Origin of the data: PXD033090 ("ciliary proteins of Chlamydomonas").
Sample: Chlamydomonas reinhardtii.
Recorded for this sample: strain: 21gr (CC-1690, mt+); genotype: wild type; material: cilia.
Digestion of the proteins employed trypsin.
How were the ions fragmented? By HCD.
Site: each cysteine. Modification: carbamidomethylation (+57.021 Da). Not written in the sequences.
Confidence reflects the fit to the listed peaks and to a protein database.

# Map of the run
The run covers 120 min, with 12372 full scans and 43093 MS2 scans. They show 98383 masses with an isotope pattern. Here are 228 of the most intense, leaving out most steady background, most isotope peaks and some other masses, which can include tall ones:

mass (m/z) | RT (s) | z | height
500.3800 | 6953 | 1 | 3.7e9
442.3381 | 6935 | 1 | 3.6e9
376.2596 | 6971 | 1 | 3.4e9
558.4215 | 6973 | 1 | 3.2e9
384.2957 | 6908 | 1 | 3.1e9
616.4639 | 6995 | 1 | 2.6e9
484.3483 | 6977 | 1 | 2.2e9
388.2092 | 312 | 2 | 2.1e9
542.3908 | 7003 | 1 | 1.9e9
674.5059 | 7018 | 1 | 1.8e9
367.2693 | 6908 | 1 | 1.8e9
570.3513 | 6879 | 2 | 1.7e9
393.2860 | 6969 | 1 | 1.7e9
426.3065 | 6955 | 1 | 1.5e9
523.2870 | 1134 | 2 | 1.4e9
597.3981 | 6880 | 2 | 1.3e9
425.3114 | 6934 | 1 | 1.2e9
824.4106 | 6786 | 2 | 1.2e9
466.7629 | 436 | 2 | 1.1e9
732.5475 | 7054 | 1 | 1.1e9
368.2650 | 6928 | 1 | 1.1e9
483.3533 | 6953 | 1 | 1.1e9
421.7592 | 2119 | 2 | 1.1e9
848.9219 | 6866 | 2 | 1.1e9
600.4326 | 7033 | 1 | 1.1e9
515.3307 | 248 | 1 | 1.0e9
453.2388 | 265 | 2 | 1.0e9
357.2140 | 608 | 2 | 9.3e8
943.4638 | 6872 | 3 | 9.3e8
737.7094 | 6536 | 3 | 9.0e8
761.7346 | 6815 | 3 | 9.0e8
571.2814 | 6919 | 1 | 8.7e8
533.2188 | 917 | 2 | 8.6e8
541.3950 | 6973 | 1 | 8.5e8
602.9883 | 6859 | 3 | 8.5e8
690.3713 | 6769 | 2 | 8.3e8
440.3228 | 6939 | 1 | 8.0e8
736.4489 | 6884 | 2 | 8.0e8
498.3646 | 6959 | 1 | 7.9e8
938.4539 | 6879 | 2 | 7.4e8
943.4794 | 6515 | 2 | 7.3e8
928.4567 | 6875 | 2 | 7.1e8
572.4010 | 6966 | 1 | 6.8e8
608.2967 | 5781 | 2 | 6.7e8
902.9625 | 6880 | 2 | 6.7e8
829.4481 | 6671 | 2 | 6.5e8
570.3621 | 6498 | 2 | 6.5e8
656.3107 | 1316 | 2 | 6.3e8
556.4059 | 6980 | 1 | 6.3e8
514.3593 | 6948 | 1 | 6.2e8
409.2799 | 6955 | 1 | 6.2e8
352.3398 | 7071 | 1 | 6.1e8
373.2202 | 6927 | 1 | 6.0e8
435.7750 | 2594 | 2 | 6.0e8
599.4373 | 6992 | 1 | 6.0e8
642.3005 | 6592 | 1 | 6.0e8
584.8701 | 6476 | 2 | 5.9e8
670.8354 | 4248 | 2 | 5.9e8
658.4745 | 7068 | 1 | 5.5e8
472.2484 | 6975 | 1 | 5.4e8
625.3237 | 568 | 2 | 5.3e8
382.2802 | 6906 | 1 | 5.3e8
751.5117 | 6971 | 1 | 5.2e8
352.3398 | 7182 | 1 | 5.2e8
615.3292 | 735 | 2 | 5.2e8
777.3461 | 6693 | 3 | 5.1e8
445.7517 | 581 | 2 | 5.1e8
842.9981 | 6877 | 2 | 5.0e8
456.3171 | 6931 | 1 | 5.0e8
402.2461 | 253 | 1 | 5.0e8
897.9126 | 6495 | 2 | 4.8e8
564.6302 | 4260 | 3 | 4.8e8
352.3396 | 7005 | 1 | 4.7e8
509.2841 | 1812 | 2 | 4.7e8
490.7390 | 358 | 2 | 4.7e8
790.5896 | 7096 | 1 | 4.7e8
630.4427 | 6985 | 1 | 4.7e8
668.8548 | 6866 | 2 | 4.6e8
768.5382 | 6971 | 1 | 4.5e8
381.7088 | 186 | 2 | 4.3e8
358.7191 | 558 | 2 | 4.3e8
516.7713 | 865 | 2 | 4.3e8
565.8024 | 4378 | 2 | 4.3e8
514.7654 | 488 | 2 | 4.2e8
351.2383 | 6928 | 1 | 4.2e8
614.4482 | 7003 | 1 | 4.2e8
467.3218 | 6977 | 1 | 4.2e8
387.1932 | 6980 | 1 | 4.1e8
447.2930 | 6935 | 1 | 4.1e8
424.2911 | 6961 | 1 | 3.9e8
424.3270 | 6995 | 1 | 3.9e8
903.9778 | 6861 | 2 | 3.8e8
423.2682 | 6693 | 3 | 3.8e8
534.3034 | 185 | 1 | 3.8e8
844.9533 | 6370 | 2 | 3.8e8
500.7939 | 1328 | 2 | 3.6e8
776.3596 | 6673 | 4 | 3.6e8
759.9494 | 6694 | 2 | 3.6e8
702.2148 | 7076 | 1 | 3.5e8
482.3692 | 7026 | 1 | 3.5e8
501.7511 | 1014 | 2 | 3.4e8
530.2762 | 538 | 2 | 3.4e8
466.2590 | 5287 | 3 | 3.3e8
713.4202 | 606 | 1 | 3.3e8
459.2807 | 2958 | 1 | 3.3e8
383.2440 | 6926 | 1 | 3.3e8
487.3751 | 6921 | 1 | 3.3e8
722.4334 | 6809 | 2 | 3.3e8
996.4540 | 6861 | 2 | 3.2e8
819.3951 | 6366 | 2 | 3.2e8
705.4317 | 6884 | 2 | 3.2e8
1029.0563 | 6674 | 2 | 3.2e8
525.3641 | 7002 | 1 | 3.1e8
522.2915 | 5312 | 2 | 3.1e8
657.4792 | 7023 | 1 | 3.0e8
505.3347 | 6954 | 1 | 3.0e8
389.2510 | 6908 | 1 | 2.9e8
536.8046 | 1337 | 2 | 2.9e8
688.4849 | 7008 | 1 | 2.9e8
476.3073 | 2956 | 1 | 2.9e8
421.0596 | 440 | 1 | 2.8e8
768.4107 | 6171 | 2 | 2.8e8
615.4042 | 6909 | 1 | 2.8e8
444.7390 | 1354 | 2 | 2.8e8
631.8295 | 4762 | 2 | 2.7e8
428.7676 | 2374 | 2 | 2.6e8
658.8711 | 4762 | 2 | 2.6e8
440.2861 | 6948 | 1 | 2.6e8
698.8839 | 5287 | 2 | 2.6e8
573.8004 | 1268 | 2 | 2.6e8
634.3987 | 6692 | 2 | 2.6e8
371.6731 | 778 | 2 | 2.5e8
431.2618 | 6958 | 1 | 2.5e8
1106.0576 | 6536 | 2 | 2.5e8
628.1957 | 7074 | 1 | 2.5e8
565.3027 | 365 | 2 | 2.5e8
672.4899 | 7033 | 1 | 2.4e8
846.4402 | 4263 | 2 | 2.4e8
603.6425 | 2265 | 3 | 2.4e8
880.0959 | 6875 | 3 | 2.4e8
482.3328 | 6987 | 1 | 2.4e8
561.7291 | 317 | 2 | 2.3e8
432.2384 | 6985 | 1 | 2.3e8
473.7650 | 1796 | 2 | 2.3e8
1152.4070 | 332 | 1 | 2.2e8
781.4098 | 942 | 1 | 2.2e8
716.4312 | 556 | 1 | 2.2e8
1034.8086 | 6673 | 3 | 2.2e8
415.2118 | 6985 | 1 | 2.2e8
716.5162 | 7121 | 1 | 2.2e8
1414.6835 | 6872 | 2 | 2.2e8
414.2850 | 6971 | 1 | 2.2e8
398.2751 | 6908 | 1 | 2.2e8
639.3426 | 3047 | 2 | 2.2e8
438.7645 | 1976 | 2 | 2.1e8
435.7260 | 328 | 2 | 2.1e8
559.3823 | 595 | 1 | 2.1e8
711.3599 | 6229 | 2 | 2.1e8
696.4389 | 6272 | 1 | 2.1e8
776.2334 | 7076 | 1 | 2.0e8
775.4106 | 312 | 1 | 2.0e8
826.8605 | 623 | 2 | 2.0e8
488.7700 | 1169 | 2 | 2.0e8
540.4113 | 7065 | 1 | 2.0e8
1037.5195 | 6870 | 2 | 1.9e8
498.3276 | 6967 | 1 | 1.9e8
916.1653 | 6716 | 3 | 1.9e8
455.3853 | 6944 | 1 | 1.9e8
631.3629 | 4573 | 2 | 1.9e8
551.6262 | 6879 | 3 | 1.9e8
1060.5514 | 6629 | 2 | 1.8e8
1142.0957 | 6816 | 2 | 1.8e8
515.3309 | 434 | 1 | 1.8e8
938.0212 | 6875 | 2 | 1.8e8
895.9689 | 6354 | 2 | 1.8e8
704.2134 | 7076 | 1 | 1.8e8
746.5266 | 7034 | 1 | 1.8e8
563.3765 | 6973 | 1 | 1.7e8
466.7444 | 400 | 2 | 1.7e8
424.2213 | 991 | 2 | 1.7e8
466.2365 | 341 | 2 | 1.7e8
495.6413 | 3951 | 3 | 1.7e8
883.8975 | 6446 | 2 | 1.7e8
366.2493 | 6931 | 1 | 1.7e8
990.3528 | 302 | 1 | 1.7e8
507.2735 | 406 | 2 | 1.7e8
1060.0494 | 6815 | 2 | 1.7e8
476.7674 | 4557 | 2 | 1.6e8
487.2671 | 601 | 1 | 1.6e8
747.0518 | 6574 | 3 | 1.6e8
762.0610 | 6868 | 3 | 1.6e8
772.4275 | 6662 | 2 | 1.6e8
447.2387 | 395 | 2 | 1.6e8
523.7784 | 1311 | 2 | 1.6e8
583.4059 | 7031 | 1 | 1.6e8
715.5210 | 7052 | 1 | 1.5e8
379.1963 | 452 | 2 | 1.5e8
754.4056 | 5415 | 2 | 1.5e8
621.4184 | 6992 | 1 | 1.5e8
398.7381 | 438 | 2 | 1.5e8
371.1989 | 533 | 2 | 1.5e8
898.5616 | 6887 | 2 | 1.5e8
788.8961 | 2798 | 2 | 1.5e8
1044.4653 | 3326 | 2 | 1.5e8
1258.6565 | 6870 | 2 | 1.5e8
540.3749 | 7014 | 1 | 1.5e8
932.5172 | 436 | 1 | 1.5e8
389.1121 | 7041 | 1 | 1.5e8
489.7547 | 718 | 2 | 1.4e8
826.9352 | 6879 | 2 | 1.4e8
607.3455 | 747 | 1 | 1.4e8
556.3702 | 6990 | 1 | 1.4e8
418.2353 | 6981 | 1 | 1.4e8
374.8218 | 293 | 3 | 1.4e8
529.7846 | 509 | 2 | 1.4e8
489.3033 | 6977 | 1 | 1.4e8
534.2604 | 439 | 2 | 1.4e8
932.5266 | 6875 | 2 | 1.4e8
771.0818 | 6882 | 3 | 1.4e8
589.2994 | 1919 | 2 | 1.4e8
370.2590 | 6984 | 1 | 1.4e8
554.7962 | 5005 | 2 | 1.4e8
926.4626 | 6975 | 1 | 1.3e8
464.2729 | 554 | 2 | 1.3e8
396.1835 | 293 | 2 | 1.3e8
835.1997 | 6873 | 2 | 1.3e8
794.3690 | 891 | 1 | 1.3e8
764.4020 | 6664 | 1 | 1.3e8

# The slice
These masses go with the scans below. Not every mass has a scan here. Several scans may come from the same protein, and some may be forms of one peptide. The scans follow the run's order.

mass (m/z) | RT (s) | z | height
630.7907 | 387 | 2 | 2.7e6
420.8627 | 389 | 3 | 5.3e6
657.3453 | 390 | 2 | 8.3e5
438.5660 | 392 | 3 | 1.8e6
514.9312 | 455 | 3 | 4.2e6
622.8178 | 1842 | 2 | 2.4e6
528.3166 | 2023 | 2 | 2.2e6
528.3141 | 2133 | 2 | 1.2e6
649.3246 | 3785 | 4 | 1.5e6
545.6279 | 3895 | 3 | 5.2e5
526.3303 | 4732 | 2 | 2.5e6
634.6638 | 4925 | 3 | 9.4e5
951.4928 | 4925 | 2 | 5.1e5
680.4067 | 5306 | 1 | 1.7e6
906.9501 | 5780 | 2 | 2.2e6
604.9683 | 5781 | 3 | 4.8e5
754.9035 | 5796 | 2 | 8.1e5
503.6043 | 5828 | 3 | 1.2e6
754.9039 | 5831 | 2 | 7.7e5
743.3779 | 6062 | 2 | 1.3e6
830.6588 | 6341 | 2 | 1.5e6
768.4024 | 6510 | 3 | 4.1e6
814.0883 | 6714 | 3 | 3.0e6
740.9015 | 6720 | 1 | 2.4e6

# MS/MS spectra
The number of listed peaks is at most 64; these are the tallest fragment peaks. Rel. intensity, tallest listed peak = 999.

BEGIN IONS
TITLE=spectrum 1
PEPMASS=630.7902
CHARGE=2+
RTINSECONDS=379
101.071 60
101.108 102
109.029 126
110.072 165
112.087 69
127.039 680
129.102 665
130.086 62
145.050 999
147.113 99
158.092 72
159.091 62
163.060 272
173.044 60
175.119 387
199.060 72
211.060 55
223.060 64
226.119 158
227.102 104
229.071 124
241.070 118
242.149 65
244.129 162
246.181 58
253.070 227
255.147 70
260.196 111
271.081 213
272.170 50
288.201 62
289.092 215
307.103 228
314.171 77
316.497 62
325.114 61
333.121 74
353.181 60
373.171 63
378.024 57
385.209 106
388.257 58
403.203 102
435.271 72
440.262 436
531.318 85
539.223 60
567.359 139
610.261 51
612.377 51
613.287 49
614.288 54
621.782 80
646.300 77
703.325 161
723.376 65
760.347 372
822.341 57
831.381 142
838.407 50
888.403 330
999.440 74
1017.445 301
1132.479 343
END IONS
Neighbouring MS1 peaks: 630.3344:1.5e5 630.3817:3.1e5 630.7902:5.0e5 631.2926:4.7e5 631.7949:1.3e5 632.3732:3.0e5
Candidate: KDEGAGGGWGGGGR - high, 99%
From: adenylate kinase (CHLRE_06g249900v5, A8HYW3)
Peaks accounted for: 101.108 a1, 112.087 R-NH3 immonium, 158.092 y1-NH3, 159.091 W immonium, 175.119 y1, 226.119 b2-H2O, 227.102 b2-NH3, 244.129 b2, 373.171 b3, 403.203 y5, 621.782 precursor-H2O²⁺, 646.300 y7, 703.325 y8, 760.347 y9, 831.381 y10, 888.403 y11, 999.440 y12-H2O, 1017.445 y12, 1132.479 y13
Apparently also in the isolation window: ASQHDAPDPAPR (2+), giving 272.170 y2, 440.262 y4, 539.223 b5, 723.376 y7, 838.407 y8

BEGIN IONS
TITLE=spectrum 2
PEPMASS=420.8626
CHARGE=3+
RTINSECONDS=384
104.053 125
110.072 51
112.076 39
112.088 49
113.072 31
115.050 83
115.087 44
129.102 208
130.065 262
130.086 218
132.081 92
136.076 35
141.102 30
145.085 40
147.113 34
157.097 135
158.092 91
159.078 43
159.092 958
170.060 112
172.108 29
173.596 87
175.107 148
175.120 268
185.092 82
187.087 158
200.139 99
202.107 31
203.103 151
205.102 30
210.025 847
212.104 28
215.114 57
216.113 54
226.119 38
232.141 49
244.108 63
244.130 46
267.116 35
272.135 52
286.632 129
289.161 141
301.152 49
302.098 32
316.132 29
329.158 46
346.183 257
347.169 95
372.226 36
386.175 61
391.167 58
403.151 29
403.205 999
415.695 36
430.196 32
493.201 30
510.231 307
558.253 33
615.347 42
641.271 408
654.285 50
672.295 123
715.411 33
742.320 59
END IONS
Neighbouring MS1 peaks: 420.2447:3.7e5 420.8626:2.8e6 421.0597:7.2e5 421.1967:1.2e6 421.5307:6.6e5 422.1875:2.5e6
Same neutral mass as scan 1, in a different charge state and at about the same time. Shared peaks include scan 1's b2, y1 and y5.
Candidate: KDEGAGGGWGGGGR - high, 99%
From: adenylate kinase (CHLRE_06g249900v5, A8HYW3)
Peaks accounted for: 112.088 R-NH3 immonium, 115.050 internal GG, 145.085 y3²⁺, 158.092 y1-NH3, 159.092 W immonium, 173.596 y4²⁺, 175.120 y1, 187.087 b3²⁺, 202.107 y5²⁺, 215.114 y2-NH3, 216.113 internal GW-CO, 226.119 b2-H2O, 232.141 y2, 244.108 internal GW, 244.130 b2, 272.135 y3-NH3, 286.632 y6-NH3²⁺, 289.161 y3, 302.098 internal DEG, 329.158 y4-NH3, 346.183 y4, 386.175 y5-NH3, 403.205 y5, 430.196 b4, 558.253 b6, 654.285 b8-H2O, 672.295 b8

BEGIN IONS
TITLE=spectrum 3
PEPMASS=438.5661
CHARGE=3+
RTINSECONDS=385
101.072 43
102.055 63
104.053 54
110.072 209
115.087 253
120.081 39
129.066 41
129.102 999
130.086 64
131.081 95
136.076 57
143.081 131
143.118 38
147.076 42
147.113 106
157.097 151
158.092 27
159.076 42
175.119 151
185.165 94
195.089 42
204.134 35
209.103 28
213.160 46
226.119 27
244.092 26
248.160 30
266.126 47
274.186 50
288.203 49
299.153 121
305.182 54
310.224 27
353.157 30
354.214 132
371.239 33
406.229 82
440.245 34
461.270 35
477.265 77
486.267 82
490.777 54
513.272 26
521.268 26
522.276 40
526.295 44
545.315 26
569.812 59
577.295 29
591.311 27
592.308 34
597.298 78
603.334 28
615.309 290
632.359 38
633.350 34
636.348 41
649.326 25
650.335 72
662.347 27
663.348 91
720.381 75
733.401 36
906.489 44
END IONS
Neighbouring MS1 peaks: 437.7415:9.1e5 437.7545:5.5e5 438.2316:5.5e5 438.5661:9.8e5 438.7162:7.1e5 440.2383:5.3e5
Candidate: AAAGHSVSGVATGTK - high, 99%
From: adenylate kinase (CHLRE_06g249900v5, A8HYW3)
Peaks accounted for: 110.072 H immonium, 115.087 a2, 129.102 y1-H2O, 130.086 y1-NH3, 143.081 b2, 147.113 y1, 248.160 y2, 266.126 internal AGH, 305.182 y3, 353.157 internal AGHS, 406.229 y4, 477.265 y5, 513.272 y11-H2O²⁺, 522.276 y11²⁺, 577.295 y13-H2O²⁺, 633.350 y7, 720.381 y8, 906.489 y10

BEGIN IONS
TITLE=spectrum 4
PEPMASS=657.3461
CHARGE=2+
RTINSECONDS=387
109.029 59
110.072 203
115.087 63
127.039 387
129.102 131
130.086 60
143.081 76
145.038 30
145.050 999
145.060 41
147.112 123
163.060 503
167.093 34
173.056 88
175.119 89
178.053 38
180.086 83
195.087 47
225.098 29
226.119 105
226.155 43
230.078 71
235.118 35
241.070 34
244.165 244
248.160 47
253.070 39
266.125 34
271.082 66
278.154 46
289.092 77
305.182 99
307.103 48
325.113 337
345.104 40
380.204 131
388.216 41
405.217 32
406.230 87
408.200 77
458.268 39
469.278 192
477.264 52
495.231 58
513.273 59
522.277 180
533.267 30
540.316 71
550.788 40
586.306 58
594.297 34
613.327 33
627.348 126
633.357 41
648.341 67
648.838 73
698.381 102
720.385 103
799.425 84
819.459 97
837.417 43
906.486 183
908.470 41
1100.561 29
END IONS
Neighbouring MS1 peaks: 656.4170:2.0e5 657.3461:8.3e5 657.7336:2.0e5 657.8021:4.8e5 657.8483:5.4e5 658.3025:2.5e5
Same neutral mass as scan 3, in a different charge state and at about the same time. The peaks in common include that scan's y2, y3, y4, y5, y7, y8, y10 and y11²⁺.
Candidate: AAAGHSVSGVATGTK - high, 99%
From: adenylate kinase (CHLRE_06g249900v5, A8HYW3)
Peaks accounted for: 110.072 H immonium, 115.087 a2, 129.102 y1-H2O, 130.086 y1-NH3, 143.081 b2, 147.112 y1, 248.160 y2, 266.125 internal AGH, 305.182 y3, 380.204 a5, 388.216 y4-H2O, 406.230 y4, 408.200 b5, 477.264 y5, 495.231 b6, 513.273 y11-H2O²⁺, 522.277 y11²⁺, 550.788 y12²⁺, 586.306 y13²⁺, 594.297 b7, 633.357 y7, 648.341 precursor-H2O²⁺, 648.838 precursor-NH3²⁺, 720.385 y8, 819.459 y9, 837.417 b10, 906.486 y10, 908.470 b11, 1100.561 y12

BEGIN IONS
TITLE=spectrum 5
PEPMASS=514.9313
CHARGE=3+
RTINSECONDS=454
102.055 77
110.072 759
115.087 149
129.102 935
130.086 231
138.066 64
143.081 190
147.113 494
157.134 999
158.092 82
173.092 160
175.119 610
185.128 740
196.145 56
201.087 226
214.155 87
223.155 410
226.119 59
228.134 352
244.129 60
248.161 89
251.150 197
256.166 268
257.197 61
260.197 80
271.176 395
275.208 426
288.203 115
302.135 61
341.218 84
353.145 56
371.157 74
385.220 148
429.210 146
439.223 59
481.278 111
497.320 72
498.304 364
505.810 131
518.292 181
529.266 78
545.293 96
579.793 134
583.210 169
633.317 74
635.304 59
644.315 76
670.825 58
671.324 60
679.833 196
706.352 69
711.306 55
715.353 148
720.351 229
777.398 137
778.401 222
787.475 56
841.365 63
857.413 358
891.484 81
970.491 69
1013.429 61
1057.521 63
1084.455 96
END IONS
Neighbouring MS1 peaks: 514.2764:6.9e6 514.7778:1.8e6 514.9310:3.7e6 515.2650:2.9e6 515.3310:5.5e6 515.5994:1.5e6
Candidate: LAAETSIHSDAGDKK - high, 99%
From: adenylate kinase (CHLRE_06g249900v5, A8HYW3)
Peaks accounted for: 102.055 E immonium, 110.072 H immonium, 115.087 internal AA-CO, 129.102 y1-H2O, 130.086 y1-NH3, 143.081 internal AA, 147.113 y1, 157.134 a2, 173.092 internal AE-CO, 185.128 b2, 201.087 internal AE, 223.155 internal IH-CO, 244.129 internal DK, 251.150 internal IH, 256.166 b3, 257.197 y2-H2O, 275.208 y2, 302.135 internal AET, 429.210 y8²⁺, 518.292 y5, 529.266 y10²⁺, 579.793 y11²⁺, 633.317 y6, 635.304 y12-H2O²⁺, 644.315 y12²⁺, 670.825 y13-H2O²⁺, 671.324 y13-NH3²⁺, 679.833 y13²⁺, 706.352 y14-H2O²⁺, 715.353 y14²⁺, 720.351 y7, 857.413 y8, 970.491 y9, 1057.521 y10

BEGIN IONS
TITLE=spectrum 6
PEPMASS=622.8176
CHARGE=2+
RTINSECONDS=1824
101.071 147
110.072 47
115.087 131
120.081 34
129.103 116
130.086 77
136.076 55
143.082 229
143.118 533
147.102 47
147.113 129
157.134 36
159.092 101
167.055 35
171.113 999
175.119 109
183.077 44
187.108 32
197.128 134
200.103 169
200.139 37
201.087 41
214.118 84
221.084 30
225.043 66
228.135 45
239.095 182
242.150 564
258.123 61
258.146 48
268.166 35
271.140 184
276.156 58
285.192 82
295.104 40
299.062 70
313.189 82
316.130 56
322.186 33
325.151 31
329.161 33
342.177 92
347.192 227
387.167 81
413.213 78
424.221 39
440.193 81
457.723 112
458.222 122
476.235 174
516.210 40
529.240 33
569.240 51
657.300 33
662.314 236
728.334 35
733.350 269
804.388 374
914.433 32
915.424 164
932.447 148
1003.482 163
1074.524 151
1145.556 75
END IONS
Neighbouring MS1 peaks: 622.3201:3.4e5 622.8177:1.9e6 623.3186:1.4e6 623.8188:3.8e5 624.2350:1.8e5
Candidate: VAAAQAAWEAEK - high, 99%
From: adenylate kinase (CHLRE_06g249900v5, A8HYW3)
Peaks accounted for: 101.071 Q immonium, 115.087 internal AA-CO, 129.103 y1-H2O, 130.086 y1-NH3, 143.082 internal AA, 143.118 a2, 147.113 y1, 159.092 W immonium, 171.113 b2, 183.077 internal EA-H2O, 200.103 internal AQ, 201.087 internal EA, 214.118 internal AAA, 242.150 b3, 258.123 internal AW, 258.146 y2-H2O, 271.140 internal AAQ, 276.156 y2, 285.192 a4, 313.189 b4, 316.130 internal WE, 329.161 internal AAW, 342.177 internal AAAQ, 347.192 y3, 387.167 internal AWE, 424.221 b5-NH3, 457.723 y8-H2O²⁺, 458.222 y4-H2O, 476.235 y4, 516.210 internal WEAE, 662.314 y5, 733.350 y6, 804.388 y7, 914.433 y8-H2O, 915.424 y8-NH3, 932.447 y8, 1003.482 y9, 1074.524 y10, 1145.556 y11

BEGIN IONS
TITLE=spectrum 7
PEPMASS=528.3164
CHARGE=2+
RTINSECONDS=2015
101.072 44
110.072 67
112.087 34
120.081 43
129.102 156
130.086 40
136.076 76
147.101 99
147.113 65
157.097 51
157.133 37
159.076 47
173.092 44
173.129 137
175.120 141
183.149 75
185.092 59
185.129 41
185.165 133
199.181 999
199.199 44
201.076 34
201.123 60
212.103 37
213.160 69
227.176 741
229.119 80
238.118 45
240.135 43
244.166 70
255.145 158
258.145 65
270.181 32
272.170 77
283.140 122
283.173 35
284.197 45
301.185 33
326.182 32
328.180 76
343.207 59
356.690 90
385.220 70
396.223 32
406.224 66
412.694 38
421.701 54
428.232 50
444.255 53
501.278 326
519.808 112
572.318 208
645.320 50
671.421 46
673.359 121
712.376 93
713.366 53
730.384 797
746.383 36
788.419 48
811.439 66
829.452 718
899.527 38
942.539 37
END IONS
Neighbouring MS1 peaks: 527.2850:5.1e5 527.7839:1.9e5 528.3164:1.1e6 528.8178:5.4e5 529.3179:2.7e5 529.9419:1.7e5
Candidate: LLVGTAGTAPR - high, 99%
From: adenylate kinase (CHLRE_06g249900v5, A8HYW3)
Peaks accounted for: 112.087 R-NH3 immonium, 129.102 internal VG-CO, 157.097 internal VG, 159.076 internal GT, 173.092 internal TA, 175.120 y1, 185.165 internal LV-CO, 199.181 a2, 213.160 internal LV, 227.176 b2, 240.135 internal VGT-H2O, 255.145 y2-NH3, 258.145 internal VGT, 270.181 internal LVG, 272.170 y2, 326.182 y3-NH3, 328.180 y7-H2O²⁺, 343.207 y3, 356.690 y8-H2O²⁺, 406.224 y9-H2O²⁺, 444.255 y4, 501.278 y5, 519.808 precursor-NH3²⁺, 572.318 y6, 673.359 y7, 712.376 y8-H2O, 713.366 y8-NH3, 730.384 y8, 811.439 y9-H2O, 829.452 y9, 942.539 y10

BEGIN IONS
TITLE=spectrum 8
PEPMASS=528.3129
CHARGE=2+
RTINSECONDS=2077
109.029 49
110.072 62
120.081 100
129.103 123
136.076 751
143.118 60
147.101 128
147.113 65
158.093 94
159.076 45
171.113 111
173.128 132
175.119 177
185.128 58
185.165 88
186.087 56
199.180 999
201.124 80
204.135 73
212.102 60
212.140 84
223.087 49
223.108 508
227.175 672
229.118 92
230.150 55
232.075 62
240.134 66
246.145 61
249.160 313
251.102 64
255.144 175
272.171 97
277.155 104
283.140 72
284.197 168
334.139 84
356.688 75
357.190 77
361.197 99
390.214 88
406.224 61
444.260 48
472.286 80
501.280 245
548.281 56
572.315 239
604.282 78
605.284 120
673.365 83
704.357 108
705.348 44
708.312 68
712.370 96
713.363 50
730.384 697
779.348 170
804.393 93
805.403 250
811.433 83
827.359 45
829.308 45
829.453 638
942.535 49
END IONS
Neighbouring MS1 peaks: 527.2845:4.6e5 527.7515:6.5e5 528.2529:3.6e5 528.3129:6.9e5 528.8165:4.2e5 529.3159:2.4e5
The same precursor as scan 7. Recurring here: that scan's y2, y4, y5, y6, y7, y8, y9 and y10.
Candidate: LLVGTAGTAPR - high, 99%
From: adenylate kinase (CHLRE_06g249900v5, A8HYW3)
Peaks accounted for: 158.093 y1-NH3, 159.076 internal GT, 175.119 y1, 199.180 a2, 227.175 b2, 255.144 y2-NH3, 272.171 y2, 356.688 y8-H2O²⁺, 406.224 y9-H2O²⁺, 444.260 y4, 501.280 y5, 572.315 y6, 673.365 y7, 712.370 y8-H2O, 713.363 y8-NH3, 730.384 y8, 829.453 y9, 942.535 y10
Apparently also in the isolation window: YLACGTWGK (2+), giving 147.113 y1, 204.135 y2, 277.155 b2, 390.214 y3, 548.281 y5, 708.312 y6, 779.348 y7

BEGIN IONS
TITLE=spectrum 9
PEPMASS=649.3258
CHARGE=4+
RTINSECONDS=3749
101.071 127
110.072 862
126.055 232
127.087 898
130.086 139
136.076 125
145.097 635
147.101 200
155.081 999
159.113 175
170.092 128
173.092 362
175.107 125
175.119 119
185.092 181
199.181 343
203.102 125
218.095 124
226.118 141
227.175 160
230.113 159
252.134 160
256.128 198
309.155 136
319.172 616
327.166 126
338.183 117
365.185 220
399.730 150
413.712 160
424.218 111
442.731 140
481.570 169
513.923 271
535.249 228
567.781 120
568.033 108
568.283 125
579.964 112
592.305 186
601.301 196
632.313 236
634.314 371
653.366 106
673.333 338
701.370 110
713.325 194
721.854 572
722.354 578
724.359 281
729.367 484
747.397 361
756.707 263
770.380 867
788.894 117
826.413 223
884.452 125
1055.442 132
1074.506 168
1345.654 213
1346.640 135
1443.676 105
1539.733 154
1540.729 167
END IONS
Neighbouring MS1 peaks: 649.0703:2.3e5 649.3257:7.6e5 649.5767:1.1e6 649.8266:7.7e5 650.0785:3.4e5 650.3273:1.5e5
Candidate: TAGPPPGTAPAHPPPGGSYHLVTDGSR - high, 99%
From: adenylate kinase (CHLRE_06g249900v5, A8HYW3)
Peaks accounted for: 110.072 H immonium, 136.076 Y immonium, 145.097 a2, 155.081 b2-H2O, 173.092 b2, 175.119 y1, 226.118 internal AGP, 230.113 b3, 252.134 internal GPP, 256.128 internal PGT, 309.155 b4-H2O, 319.172 y3, 327.166 b4, 424.218 b5, 442.731 y8²⁺, 481.570 y14³⁺, 513.923 y15³⁺, 535.249 y5, 567.781 y10²⁺, 568.283 y10²⁺ M+1, 634.314 y6, 673.333 y13²⁺, 721.854 y14²⁺, 722.354 y14²⁺ M+1, 724.359 y22³⁺, 747.397 y7, 756.707 y23³⁺, 770.380 y15²⁺, 884.452 y8, 1345.654 y13

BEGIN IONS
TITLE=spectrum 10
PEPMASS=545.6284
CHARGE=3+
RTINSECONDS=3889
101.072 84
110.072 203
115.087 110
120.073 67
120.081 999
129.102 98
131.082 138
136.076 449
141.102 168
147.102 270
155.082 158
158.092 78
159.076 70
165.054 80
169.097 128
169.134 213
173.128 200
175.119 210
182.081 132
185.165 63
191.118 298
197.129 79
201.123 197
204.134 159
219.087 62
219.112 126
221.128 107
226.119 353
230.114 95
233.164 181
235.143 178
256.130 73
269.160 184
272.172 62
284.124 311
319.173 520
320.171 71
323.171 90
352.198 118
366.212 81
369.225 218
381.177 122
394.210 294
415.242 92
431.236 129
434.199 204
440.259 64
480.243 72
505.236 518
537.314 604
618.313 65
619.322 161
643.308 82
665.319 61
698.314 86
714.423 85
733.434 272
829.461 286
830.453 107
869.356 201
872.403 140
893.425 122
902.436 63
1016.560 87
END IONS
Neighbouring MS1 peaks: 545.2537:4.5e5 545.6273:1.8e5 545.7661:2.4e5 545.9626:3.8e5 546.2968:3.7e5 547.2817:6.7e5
Candidate: PGAPAPQPGEPVPAPPR - high, 99%
From: adenylate kinase (CHLRE_06g249900v5, A8HYW3)
Peaks accounted for: 101.072 Q immonium, 155.082 b2, 158.092 y1-NH3, 175.119 y1, 226.119 b3, 269.160 y5²⁺, 272.172 y2, 284.124 internal PGE, 323.171 b4, 352.198 y3-NH3, 366.212 a5, 369.225 y3, 381.177 internal PGEP, 394.210 b5, 440.259 y4, 480.243 internal PGEPV, 537.314 y5, 619.322 b7, 733.434 y7, 902.436 b10, 1016.560 y10

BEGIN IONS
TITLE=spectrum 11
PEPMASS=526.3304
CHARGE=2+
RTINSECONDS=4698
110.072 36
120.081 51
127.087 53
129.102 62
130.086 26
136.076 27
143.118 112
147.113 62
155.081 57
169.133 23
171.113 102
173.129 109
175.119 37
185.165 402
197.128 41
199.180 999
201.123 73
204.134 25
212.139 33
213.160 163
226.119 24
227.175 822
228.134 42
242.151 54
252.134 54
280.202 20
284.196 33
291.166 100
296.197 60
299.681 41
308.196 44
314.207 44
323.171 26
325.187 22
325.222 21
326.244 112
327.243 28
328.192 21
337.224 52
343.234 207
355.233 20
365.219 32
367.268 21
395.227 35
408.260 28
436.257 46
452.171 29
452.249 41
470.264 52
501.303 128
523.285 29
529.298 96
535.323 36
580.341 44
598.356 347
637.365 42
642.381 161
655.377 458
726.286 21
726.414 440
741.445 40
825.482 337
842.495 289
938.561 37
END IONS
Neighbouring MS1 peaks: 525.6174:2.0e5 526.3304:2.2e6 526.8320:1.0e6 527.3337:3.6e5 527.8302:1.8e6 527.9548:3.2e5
Candidate: LLVAGPPLSGK - high, 99%
From: adenylate kinase (CHLRE_06g249900v5, A8HYW3)
Peaks accounted for: 127.087 internal GP-CO, 129.102 y1-H2O, 130.086 y1-NH3, 143.118 internal VA-CO, 147.113 y1, 155.081 internal GP, 171.113 internal VA, 173.129 internal LS-CO, 185.165 internal LV-CO, 199.180 a2, 201.123 internal LS, 204.134 y2, 213.160 internal LV, 226.119 internal AGP, 227.175 b2, 228.134 internal VAG, 242.151 y5-H2O²⁺, 252.134 internal GPP, 284.196 internal LVA, 291.166 y3, 299.681 y6²⁺, 308.196 internal PPL, 323.171 internal AGPP, 325.187 internal VAGP, 326.244 b3, 328.192 y7²⁺, 365.219 internal GPPL, 395.227 internal PPLS, 452.249 internal PPLSG, 501.303 y5, 580.341 y6-H2O, 598.356 y6, 637.365 y7-H2O, 655.377 y7, 726.414 y8, 825.482 y9, 938.561 y10

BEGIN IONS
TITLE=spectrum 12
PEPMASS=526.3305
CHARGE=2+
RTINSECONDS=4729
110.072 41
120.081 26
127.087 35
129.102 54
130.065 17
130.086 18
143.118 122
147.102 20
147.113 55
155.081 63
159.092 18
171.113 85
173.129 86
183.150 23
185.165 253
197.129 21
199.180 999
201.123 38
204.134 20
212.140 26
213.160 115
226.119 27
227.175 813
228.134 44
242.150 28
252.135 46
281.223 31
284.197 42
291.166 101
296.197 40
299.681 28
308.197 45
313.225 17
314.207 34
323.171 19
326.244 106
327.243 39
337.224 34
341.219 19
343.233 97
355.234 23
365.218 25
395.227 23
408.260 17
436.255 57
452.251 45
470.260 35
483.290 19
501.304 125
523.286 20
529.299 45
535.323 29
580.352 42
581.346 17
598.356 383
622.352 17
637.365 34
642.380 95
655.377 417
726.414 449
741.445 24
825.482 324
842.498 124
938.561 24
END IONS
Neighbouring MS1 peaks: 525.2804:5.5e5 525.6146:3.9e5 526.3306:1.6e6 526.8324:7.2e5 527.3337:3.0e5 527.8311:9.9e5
Same precursor as scan 11. Shared peaks include scan 11's y3, y5, y6, y6²⁺, y7, y8, y9 and y10.
Candidate: LLVAGPPLSGK - high, 99%
From: adenylate kinase (CHLRE_06g249900v5, A8HYW3)
Peaks accounted for: 127.087 internal GP-CO, 129.102 y1-H2O, 130.086 y1-NH3, 143.118 internal VA-CO, 147.113 y1, 155.081 internal GP, 171.113 internal VA, 173.129 internal LS-CO, 185.165 internal LV-CO, 199.180 a2, 201.123 internal LS, 204.134 y2, 213.160 internal LV, 226.119 internal AGP, 227.175 b2, 228.134 internal VAG, 242.150 y5-H2O²⁺, 252.135 internal GPP, 284.197 internal LVA, 291.166 y3, 299.681 y6²⁺, 308.197 internal PPL, 323.171 internal AGPP, 326.244 b3, 341.219 internal LVAG, 365.218 internal GPPL, 395.227 internal PPLS, 452.251 internal PPLSG, 483.290 y5-H2O, 501.304 y5, 598.356 y6, 637.365 y7-H2O, 655.377 y7, 726.414 y8, 825.482 y9, 938.561 y10

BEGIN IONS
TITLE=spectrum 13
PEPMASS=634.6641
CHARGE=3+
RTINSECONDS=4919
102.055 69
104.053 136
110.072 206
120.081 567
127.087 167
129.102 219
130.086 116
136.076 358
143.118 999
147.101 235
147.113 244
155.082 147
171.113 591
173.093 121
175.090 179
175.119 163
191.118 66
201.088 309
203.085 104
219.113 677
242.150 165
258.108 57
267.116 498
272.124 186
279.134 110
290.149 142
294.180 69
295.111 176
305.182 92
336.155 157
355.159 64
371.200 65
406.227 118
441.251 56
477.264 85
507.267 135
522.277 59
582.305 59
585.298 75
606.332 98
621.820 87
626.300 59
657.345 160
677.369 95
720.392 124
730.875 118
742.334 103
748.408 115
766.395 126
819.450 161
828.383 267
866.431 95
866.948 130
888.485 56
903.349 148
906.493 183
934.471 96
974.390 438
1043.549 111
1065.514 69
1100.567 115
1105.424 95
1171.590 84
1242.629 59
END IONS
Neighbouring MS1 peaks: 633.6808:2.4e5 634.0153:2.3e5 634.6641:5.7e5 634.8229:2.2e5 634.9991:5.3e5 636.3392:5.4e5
Relative to scan 4, the neutral mass is about 588.29 Da heavier. The peaks in common include scan 4's y3, y4, y5, y8, y9, y10, y11²⁺ and y12.
Candidate: AVAEAFAAAGHSVSGVATGTK - high, 99%
From: adenylate kinase (CHLRE_06g249900v5, A8HYW3)
Peaks accounted for: 102.055 E immonium, 110.072 H immonium, 120.081 F immonium, 129.102 y1-H2O, 130.086 y1-NH3, 143.118 a2, 147.113 y1, 155.082 internal AT-H2O, 171.113 b2, 173.093 internal AT, 191.118 internal AF-CO, 201.088 internal AE, 219.113 internal AF, 242.150 b3, 272.124 internal AEA, 290.149 internal AFA, 305.182 y3, 406.227 y4, 477.264 y5, 522.277 y11²⁺, 621.820 y14²⁺, 626.300 b14-H2O²⁺, 657.345 y15²⁺, 720.392 y8, 730.875 y16²⁺, 766.395 y17²⁺, 819.450 y9, 866.431 y19²⁺, 888.485 y10-H2O, 906.493 y10, 1043.549 y11, 1065.514 b12-H2O, 1100.567 y12, 1171.590 y13, 1242.629 y14

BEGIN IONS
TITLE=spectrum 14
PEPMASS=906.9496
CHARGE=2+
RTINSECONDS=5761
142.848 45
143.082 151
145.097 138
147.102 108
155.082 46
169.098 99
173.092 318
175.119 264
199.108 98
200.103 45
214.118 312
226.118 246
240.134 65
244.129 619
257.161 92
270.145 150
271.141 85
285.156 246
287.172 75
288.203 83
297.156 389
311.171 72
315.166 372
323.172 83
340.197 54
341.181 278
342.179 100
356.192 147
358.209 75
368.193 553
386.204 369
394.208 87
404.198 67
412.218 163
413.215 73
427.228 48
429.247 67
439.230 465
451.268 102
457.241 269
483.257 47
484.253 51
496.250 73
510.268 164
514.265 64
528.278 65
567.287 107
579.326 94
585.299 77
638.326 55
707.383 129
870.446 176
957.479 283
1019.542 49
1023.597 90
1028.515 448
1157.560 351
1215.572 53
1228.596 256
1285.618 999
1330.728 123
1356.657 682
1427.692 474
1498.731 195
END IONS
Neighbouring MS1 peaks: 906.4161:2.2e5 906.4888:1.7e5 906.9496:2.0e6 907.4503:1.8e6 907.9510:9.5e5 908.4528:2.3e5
Candidate: TAAAAAAGAEASYQQYLR - high, 99%
From: adenylate kinase (CHLRE_06g249900v5, A8HYW3)
Peaks accounted for: 143.082 internal AA, 145.097 a2, 155.082 b2-H2O, 173.092 b2, 175.119 y1, 200.103 internal AAG, 214.118 internal AAA, 226.118 b3-H2O, 244.129 b3, 271.141 internal AAAG, 285.156 internal AAAA, 287.172 a4, 288.203 y2, 297.156 b4-H2O, 315.166 b4, 358.209 a5, 368.193 b5-H2O, 386.204 b5, 429.247 a6, 439.230 b6-H2O, 451.268 y3, 457.241 b6, 510.268 b7-H2O, 528.278 b7, 567.287 b8-H2O, 579.326 y4, 585.299 b8, 638.326 b9-H2O, 707.383 y5, 870.446 y6, 957.479 y7, 1028.515 y8, 1157.560 y9, 1228.596 y10, 1285.618 y11, 1356.657 y12, 1427.692 y13, 1498.731 y14

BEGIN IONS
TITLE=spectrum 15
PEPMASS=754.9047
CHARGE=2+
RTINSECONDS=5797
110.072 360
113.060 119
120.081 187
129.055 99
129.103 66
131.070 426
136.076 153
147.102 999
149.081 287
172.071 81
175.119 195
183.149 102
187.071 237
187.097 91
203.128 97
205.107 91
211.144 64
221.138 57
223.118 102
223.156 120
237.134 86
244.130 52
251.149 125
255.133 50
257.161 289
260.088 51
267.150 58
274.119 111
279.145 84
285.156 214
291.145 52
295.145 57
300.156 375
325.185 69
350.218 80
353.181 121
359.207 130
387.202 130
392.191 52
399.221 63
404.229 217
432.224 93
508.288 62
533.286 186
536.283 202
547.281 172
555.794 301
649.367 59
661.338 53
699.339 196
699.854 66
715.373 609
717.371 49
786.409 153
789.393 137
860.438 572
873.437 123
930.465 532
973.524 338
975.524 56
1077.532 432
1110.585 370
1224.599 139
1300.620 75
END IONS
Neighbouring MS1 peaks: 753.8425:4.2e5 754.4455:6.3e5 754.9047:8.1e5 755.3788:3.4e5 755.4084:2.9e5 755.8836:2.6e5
Candidate: DALVHLAQQPFGGR - high, 99%
From: adenylate kinase (CHLRE_06g249900v5, A8HYW3)
Peaks accounted for: 110.072 H immonium, 120.081 F immonium, 175.119 y1, 187.071 b2, 300.156 b3, 350.218 internal LVH, 399.221 b4, 508.288 a5, 533.286 y5, 536.283 b5, 547.281 y10-NH3²⁺, 555.794 y10²⁺, 649.367 b6, 661.338 y6, 789.393 y7, 860.438 y8, 973.524 y9, 1110.585 y10
Apparently also in the isolation window: GGGLFFGSAPAPSSTR (2+), giving 172.071 b3, 285.156 b4, 432.224 b5, 715.373 y7, 786.409 y8, 873.437 y9, 930.465 y10, 1077.532 y11, 1224.599 y12

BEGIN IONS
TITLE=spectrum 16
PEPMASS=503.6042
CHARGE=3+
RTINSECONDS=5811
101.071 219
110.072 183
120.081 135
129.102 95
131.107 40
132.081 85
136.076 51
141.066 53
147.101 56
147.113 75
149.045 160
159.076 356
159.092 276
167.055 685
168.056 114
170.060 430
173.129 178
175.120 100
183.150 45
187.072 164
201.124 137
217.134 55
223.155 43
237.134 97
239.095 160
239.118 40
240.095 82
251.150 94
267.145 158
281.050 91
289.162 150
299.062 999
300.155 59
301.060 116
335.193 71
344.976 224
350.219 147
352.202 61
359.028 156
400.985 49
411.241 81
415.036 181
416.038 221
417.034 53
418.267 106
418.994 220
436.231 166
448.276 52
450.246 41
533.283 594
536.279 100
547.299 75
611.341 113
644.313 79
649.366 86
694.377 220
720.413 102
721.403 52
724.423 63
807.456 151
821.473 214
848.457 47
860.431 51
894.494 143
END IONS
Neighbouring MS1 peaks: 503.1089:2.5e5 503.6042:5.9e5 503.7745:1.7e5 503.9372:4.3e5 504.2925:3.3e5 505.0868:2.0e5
The same neutral mass as scan 15, at another charge and at about the same time. The peaks in common include scan 15's b2, b3, b5, b6, y1, y5 and y8.
Candidate: DALVHLAQQPFGGR - high, 99%
From: adenylate kinase (CHLRE_06g249900v5, A8HYW3)
Peaks accounted for: 101.071 Q immonium, 110.072 H immonium, 120.081 F immonium, 159.076 a2, 175.120 y1, 187.072 b2, 267.145 y5²⁺, 289.162 y3, 300.155 b3, 350.219 internal LVH, 436.231 y4, 450.246 internal HLAQ, 533.283 y5, 536.279 b5, 644.313 y6-NH3, 649.366 b6, 848.457 b8, 860.431 y8

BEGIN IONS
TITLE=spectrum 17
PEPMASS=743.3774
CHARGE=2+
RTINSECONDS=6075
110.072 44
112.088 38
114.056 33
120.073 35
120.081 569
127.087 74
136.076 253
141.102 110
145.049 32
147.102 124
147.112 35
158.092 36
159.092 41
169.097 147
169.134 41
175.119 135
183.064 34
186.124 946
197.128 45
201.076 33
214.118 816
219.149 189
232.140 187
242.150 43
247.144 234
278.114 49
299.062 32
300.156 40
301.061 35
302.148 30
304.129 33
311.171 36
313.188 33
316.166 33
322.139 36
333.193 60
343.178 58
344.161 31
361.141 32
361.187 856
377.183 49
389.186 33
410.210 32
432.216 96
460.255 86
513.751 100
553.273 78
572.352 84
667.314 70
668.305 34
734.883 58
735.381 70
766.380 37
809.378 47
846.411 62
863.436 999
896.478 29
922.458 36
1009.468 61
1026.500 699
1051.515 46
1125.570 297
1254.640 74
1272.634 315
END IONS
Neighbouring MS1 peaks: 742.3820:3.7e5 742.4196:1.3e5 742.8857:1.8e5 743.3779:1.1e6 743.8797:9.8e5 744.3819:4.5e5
Candidate: NVFVYPVNSYAGR - high, 99%
From: adenylate kinase (CHLRE_06g249900v5, A8HYW3)
Peaks accounted for: 112.088 R-NH3 immonium, 120.081 F immonium, 136.076 Y immonium, 158.092 y1-NH3, 169.134 internal PV-CO, 175.119 y1, 186.124 a2, 197.128 internal PV, 214.118 b2, 219.149 internal VF-CO, 232.140 y2, 247.144 internal VF, 304.129 internal SYA-H2O, 311.171 internal PVN, 322.139 internal SYA, 333.193 a3, 343.178 b3-H2O, 344.161 b3-NH3, 361.187 b3, 410.210 internal FVY, 460.255 b4, 513.751 y9²⁺, 553.273 y5, 667.314 y6, 766.380 y7, 846.411 y8-NH3, 863.436 y8, 1009.468 y9-NH3, 1026.500 y9, 1125.570 y10, 1272.634 y11

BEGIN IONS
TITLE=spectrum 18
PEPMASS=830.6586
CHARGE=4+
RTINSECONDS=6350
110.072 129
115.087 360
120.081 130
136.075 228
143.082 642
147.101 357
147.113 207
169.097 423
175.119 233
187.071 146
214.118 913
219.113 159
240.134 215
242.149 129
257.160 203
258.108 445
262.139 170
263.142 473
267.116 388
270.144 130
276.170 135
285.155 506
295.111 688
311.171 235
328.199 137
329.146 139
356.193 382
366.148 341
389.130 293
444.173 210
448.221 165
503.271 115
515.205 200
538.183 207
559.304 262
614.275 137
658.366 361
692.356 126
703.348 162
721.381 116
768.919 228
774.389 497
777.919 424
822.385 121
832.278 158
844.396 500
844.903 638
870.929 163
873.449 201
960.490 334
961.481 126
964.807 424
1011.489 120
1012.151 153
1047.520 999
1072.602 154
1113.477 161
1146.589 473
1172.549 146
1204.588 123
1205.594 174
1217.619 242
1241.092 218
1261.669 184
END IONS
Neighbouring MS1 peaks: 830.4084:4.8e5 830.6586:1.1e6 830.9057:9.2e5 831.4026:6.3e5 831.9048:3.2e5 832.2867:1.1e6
Candidate: AAAAAAPTAAAHGAGHPVHPPGACADVFDVPVGMR with an M+2 precursor - fairly high, 90%
From: adenylate kinase (CHLRE_06g249900v5, A8HYW3)
Peaks accounted for: 110.072 H immonium, 115.087 a2, 120.081 F immonium, 143.082 b2, 175.119 y1, 214.118 b3, 240.134 internal AAP, 257.160 a4, 270.144 internal APT, 285.155 b4, 311.171 internal AAAP, 328.199 a5, 356.193 b5, 559.304 y5, 658.366 y6, 844.396 y16²⁺, 844.903 y16²⁺ M+1, 1205.594 y11

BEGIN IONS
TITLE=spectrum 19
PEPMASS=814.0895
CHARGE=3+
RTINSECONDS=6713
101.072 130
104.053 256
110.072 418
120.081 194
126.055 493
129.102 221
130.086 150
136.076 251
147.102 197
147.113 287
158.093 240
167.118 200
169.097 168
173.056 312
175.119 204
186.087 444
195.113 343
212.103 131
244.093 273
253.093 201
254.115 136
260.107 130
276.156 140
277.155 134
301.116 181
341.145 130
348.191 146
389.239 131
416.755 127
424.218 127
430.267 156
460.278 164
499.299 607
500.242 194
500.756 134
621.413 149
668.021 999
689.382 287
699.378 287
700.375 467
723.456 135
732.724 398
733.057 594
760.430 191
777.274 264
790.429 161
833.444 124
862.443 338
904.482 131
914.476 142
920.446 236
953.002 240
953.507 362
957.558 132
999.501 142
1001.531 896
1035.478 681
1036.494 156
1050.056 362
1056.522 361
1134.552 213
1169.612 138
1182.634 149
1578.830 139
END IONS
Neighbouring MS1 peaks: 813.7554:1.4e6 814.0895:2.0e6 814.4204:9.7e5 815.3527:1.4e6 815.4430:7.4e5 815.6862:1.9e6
Candidate: DGAPPPPAASPGAALLGHYAEPGLGR with an M+1 precursor - high, 99%
From: adenylate kinase (CHLRE_06g249900v5, A8HYW3)
Peaks accounted for: 110.072 H immonium, 136.076 Y immonium, 158.093 y1-NH3, 173.056 b2, 175.119 y1, 244.093 b3, 341.145 b4, 424.218 internal PPAAS, 499.299 y5, 699.378 y7, 700.375 y7 M+1, 732.724 y23³⁺, 733.057 y23³⁺ M+1, 833.444 y17²⁺, 862.443 y8, 904.482 y19²⁺, 953.002 y20²⁺, 953.507 y20²⁺ M+1, 999.501 y9, 1001.531 y21²⁺, 1050.056 y22²⁺, 1056.522 y10, 1169.612 y11, 1578.830 y16

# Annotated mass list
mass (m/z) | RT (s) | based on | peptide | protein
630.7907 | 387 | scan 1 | KDEGAGGGWGGGGR | adenylate kinase (A8HYW3)
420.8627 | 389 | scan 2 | KDEGAGGGWGGGGR | adenylate kinase (A8HYW3)
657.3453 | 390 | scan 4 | AAAGHSVSGVATGTK | adenylate kinase (A8HYW3)
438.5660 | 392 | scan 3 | AAAGHSVSGVATGTK | adenylate kinase (A8HYW3)
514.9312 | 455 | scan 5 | LAAETSIHSDAGDKK | adenylate kinase (A8HYW3)
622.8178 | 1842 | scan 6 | VAAAQAAWEAEK | adenylate kinase (A8HYW3)
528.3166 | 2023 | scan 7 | LLVGTAGTAPR | adenylate kinase (A8HYW3)
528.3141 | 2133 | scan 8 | LLVGTAGTAPR | adenylate kinase (A8HYW3)
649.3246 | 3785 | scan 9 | TAGPPPGTAPAHPPPGGSYHLVTDGSR | adenylate kinase (A8HYW3)
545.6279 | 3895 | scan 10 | PGAPAPQPGEPVPAPPR | adenylate kinase (A8HYW3)
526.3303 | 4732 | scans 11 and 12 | LLVAGPPLSGK | adenylate kinase (A8HYW3)
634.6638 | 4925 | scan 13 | AVAEAFAAAGHSVSGVATGTK | adenylate kinase (A8HYW3)
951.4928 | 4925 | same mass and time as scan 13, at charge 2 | AVAEAFAAAGHSVSGVATGTK | adenylate kinase (A8HYW3)
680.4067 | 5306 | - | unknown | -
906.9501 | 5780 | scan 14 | TAAAAAAGAEASYQQYLR | adenylate kinase (A8HYW3)
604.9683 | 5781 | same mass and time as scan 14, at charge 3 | TAAAAAAGAEASYQQYLR | adenylate kinase (A8HYW3)
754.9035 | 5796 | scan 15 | DALVHLAQQPFGGR | adenylate kinase (A8HYW3)
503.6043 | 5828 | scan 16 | DALVHLAQQPFGGR | adenylate kinase (A8HYW3)
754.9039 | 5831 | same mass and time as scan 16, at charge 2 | DALVHLAQQPFGGR | adenylate kinase (A8HYW3)
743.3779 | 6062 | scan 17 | NVFVYPVNSYAGR | adenylate kinase (A8HYW3)
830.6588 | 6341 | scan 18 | AAAAAAPTAAAHGAGHPVHPPGACADVFDVPVGMR with an M+2 precursor | adenylate kinase (A8HYW3)
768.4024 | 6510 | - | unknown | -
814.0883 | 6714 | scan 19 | DGAPPPPAASPGAALLGHYAEPGLGR with an M+1 precursor | adenylate kinase (A8HYW3)
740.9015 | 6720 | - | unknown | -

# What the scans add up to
- Scans 1, 2, 3, 4, 5, 6, 7, 8, 9, 10, 11, 12, 13, 14, 15, 16, 17, 18 and 19: 14 peptides of adenylate kinase (CHLRE_06g249900v5, A8HYW3). These scans cover residues 7-40, 84-97, 300-316, 405-442, 554-564, 636-649, 737-771, 813-827, 846-871, 891-902 and 1123-1140 of its 1264 residues.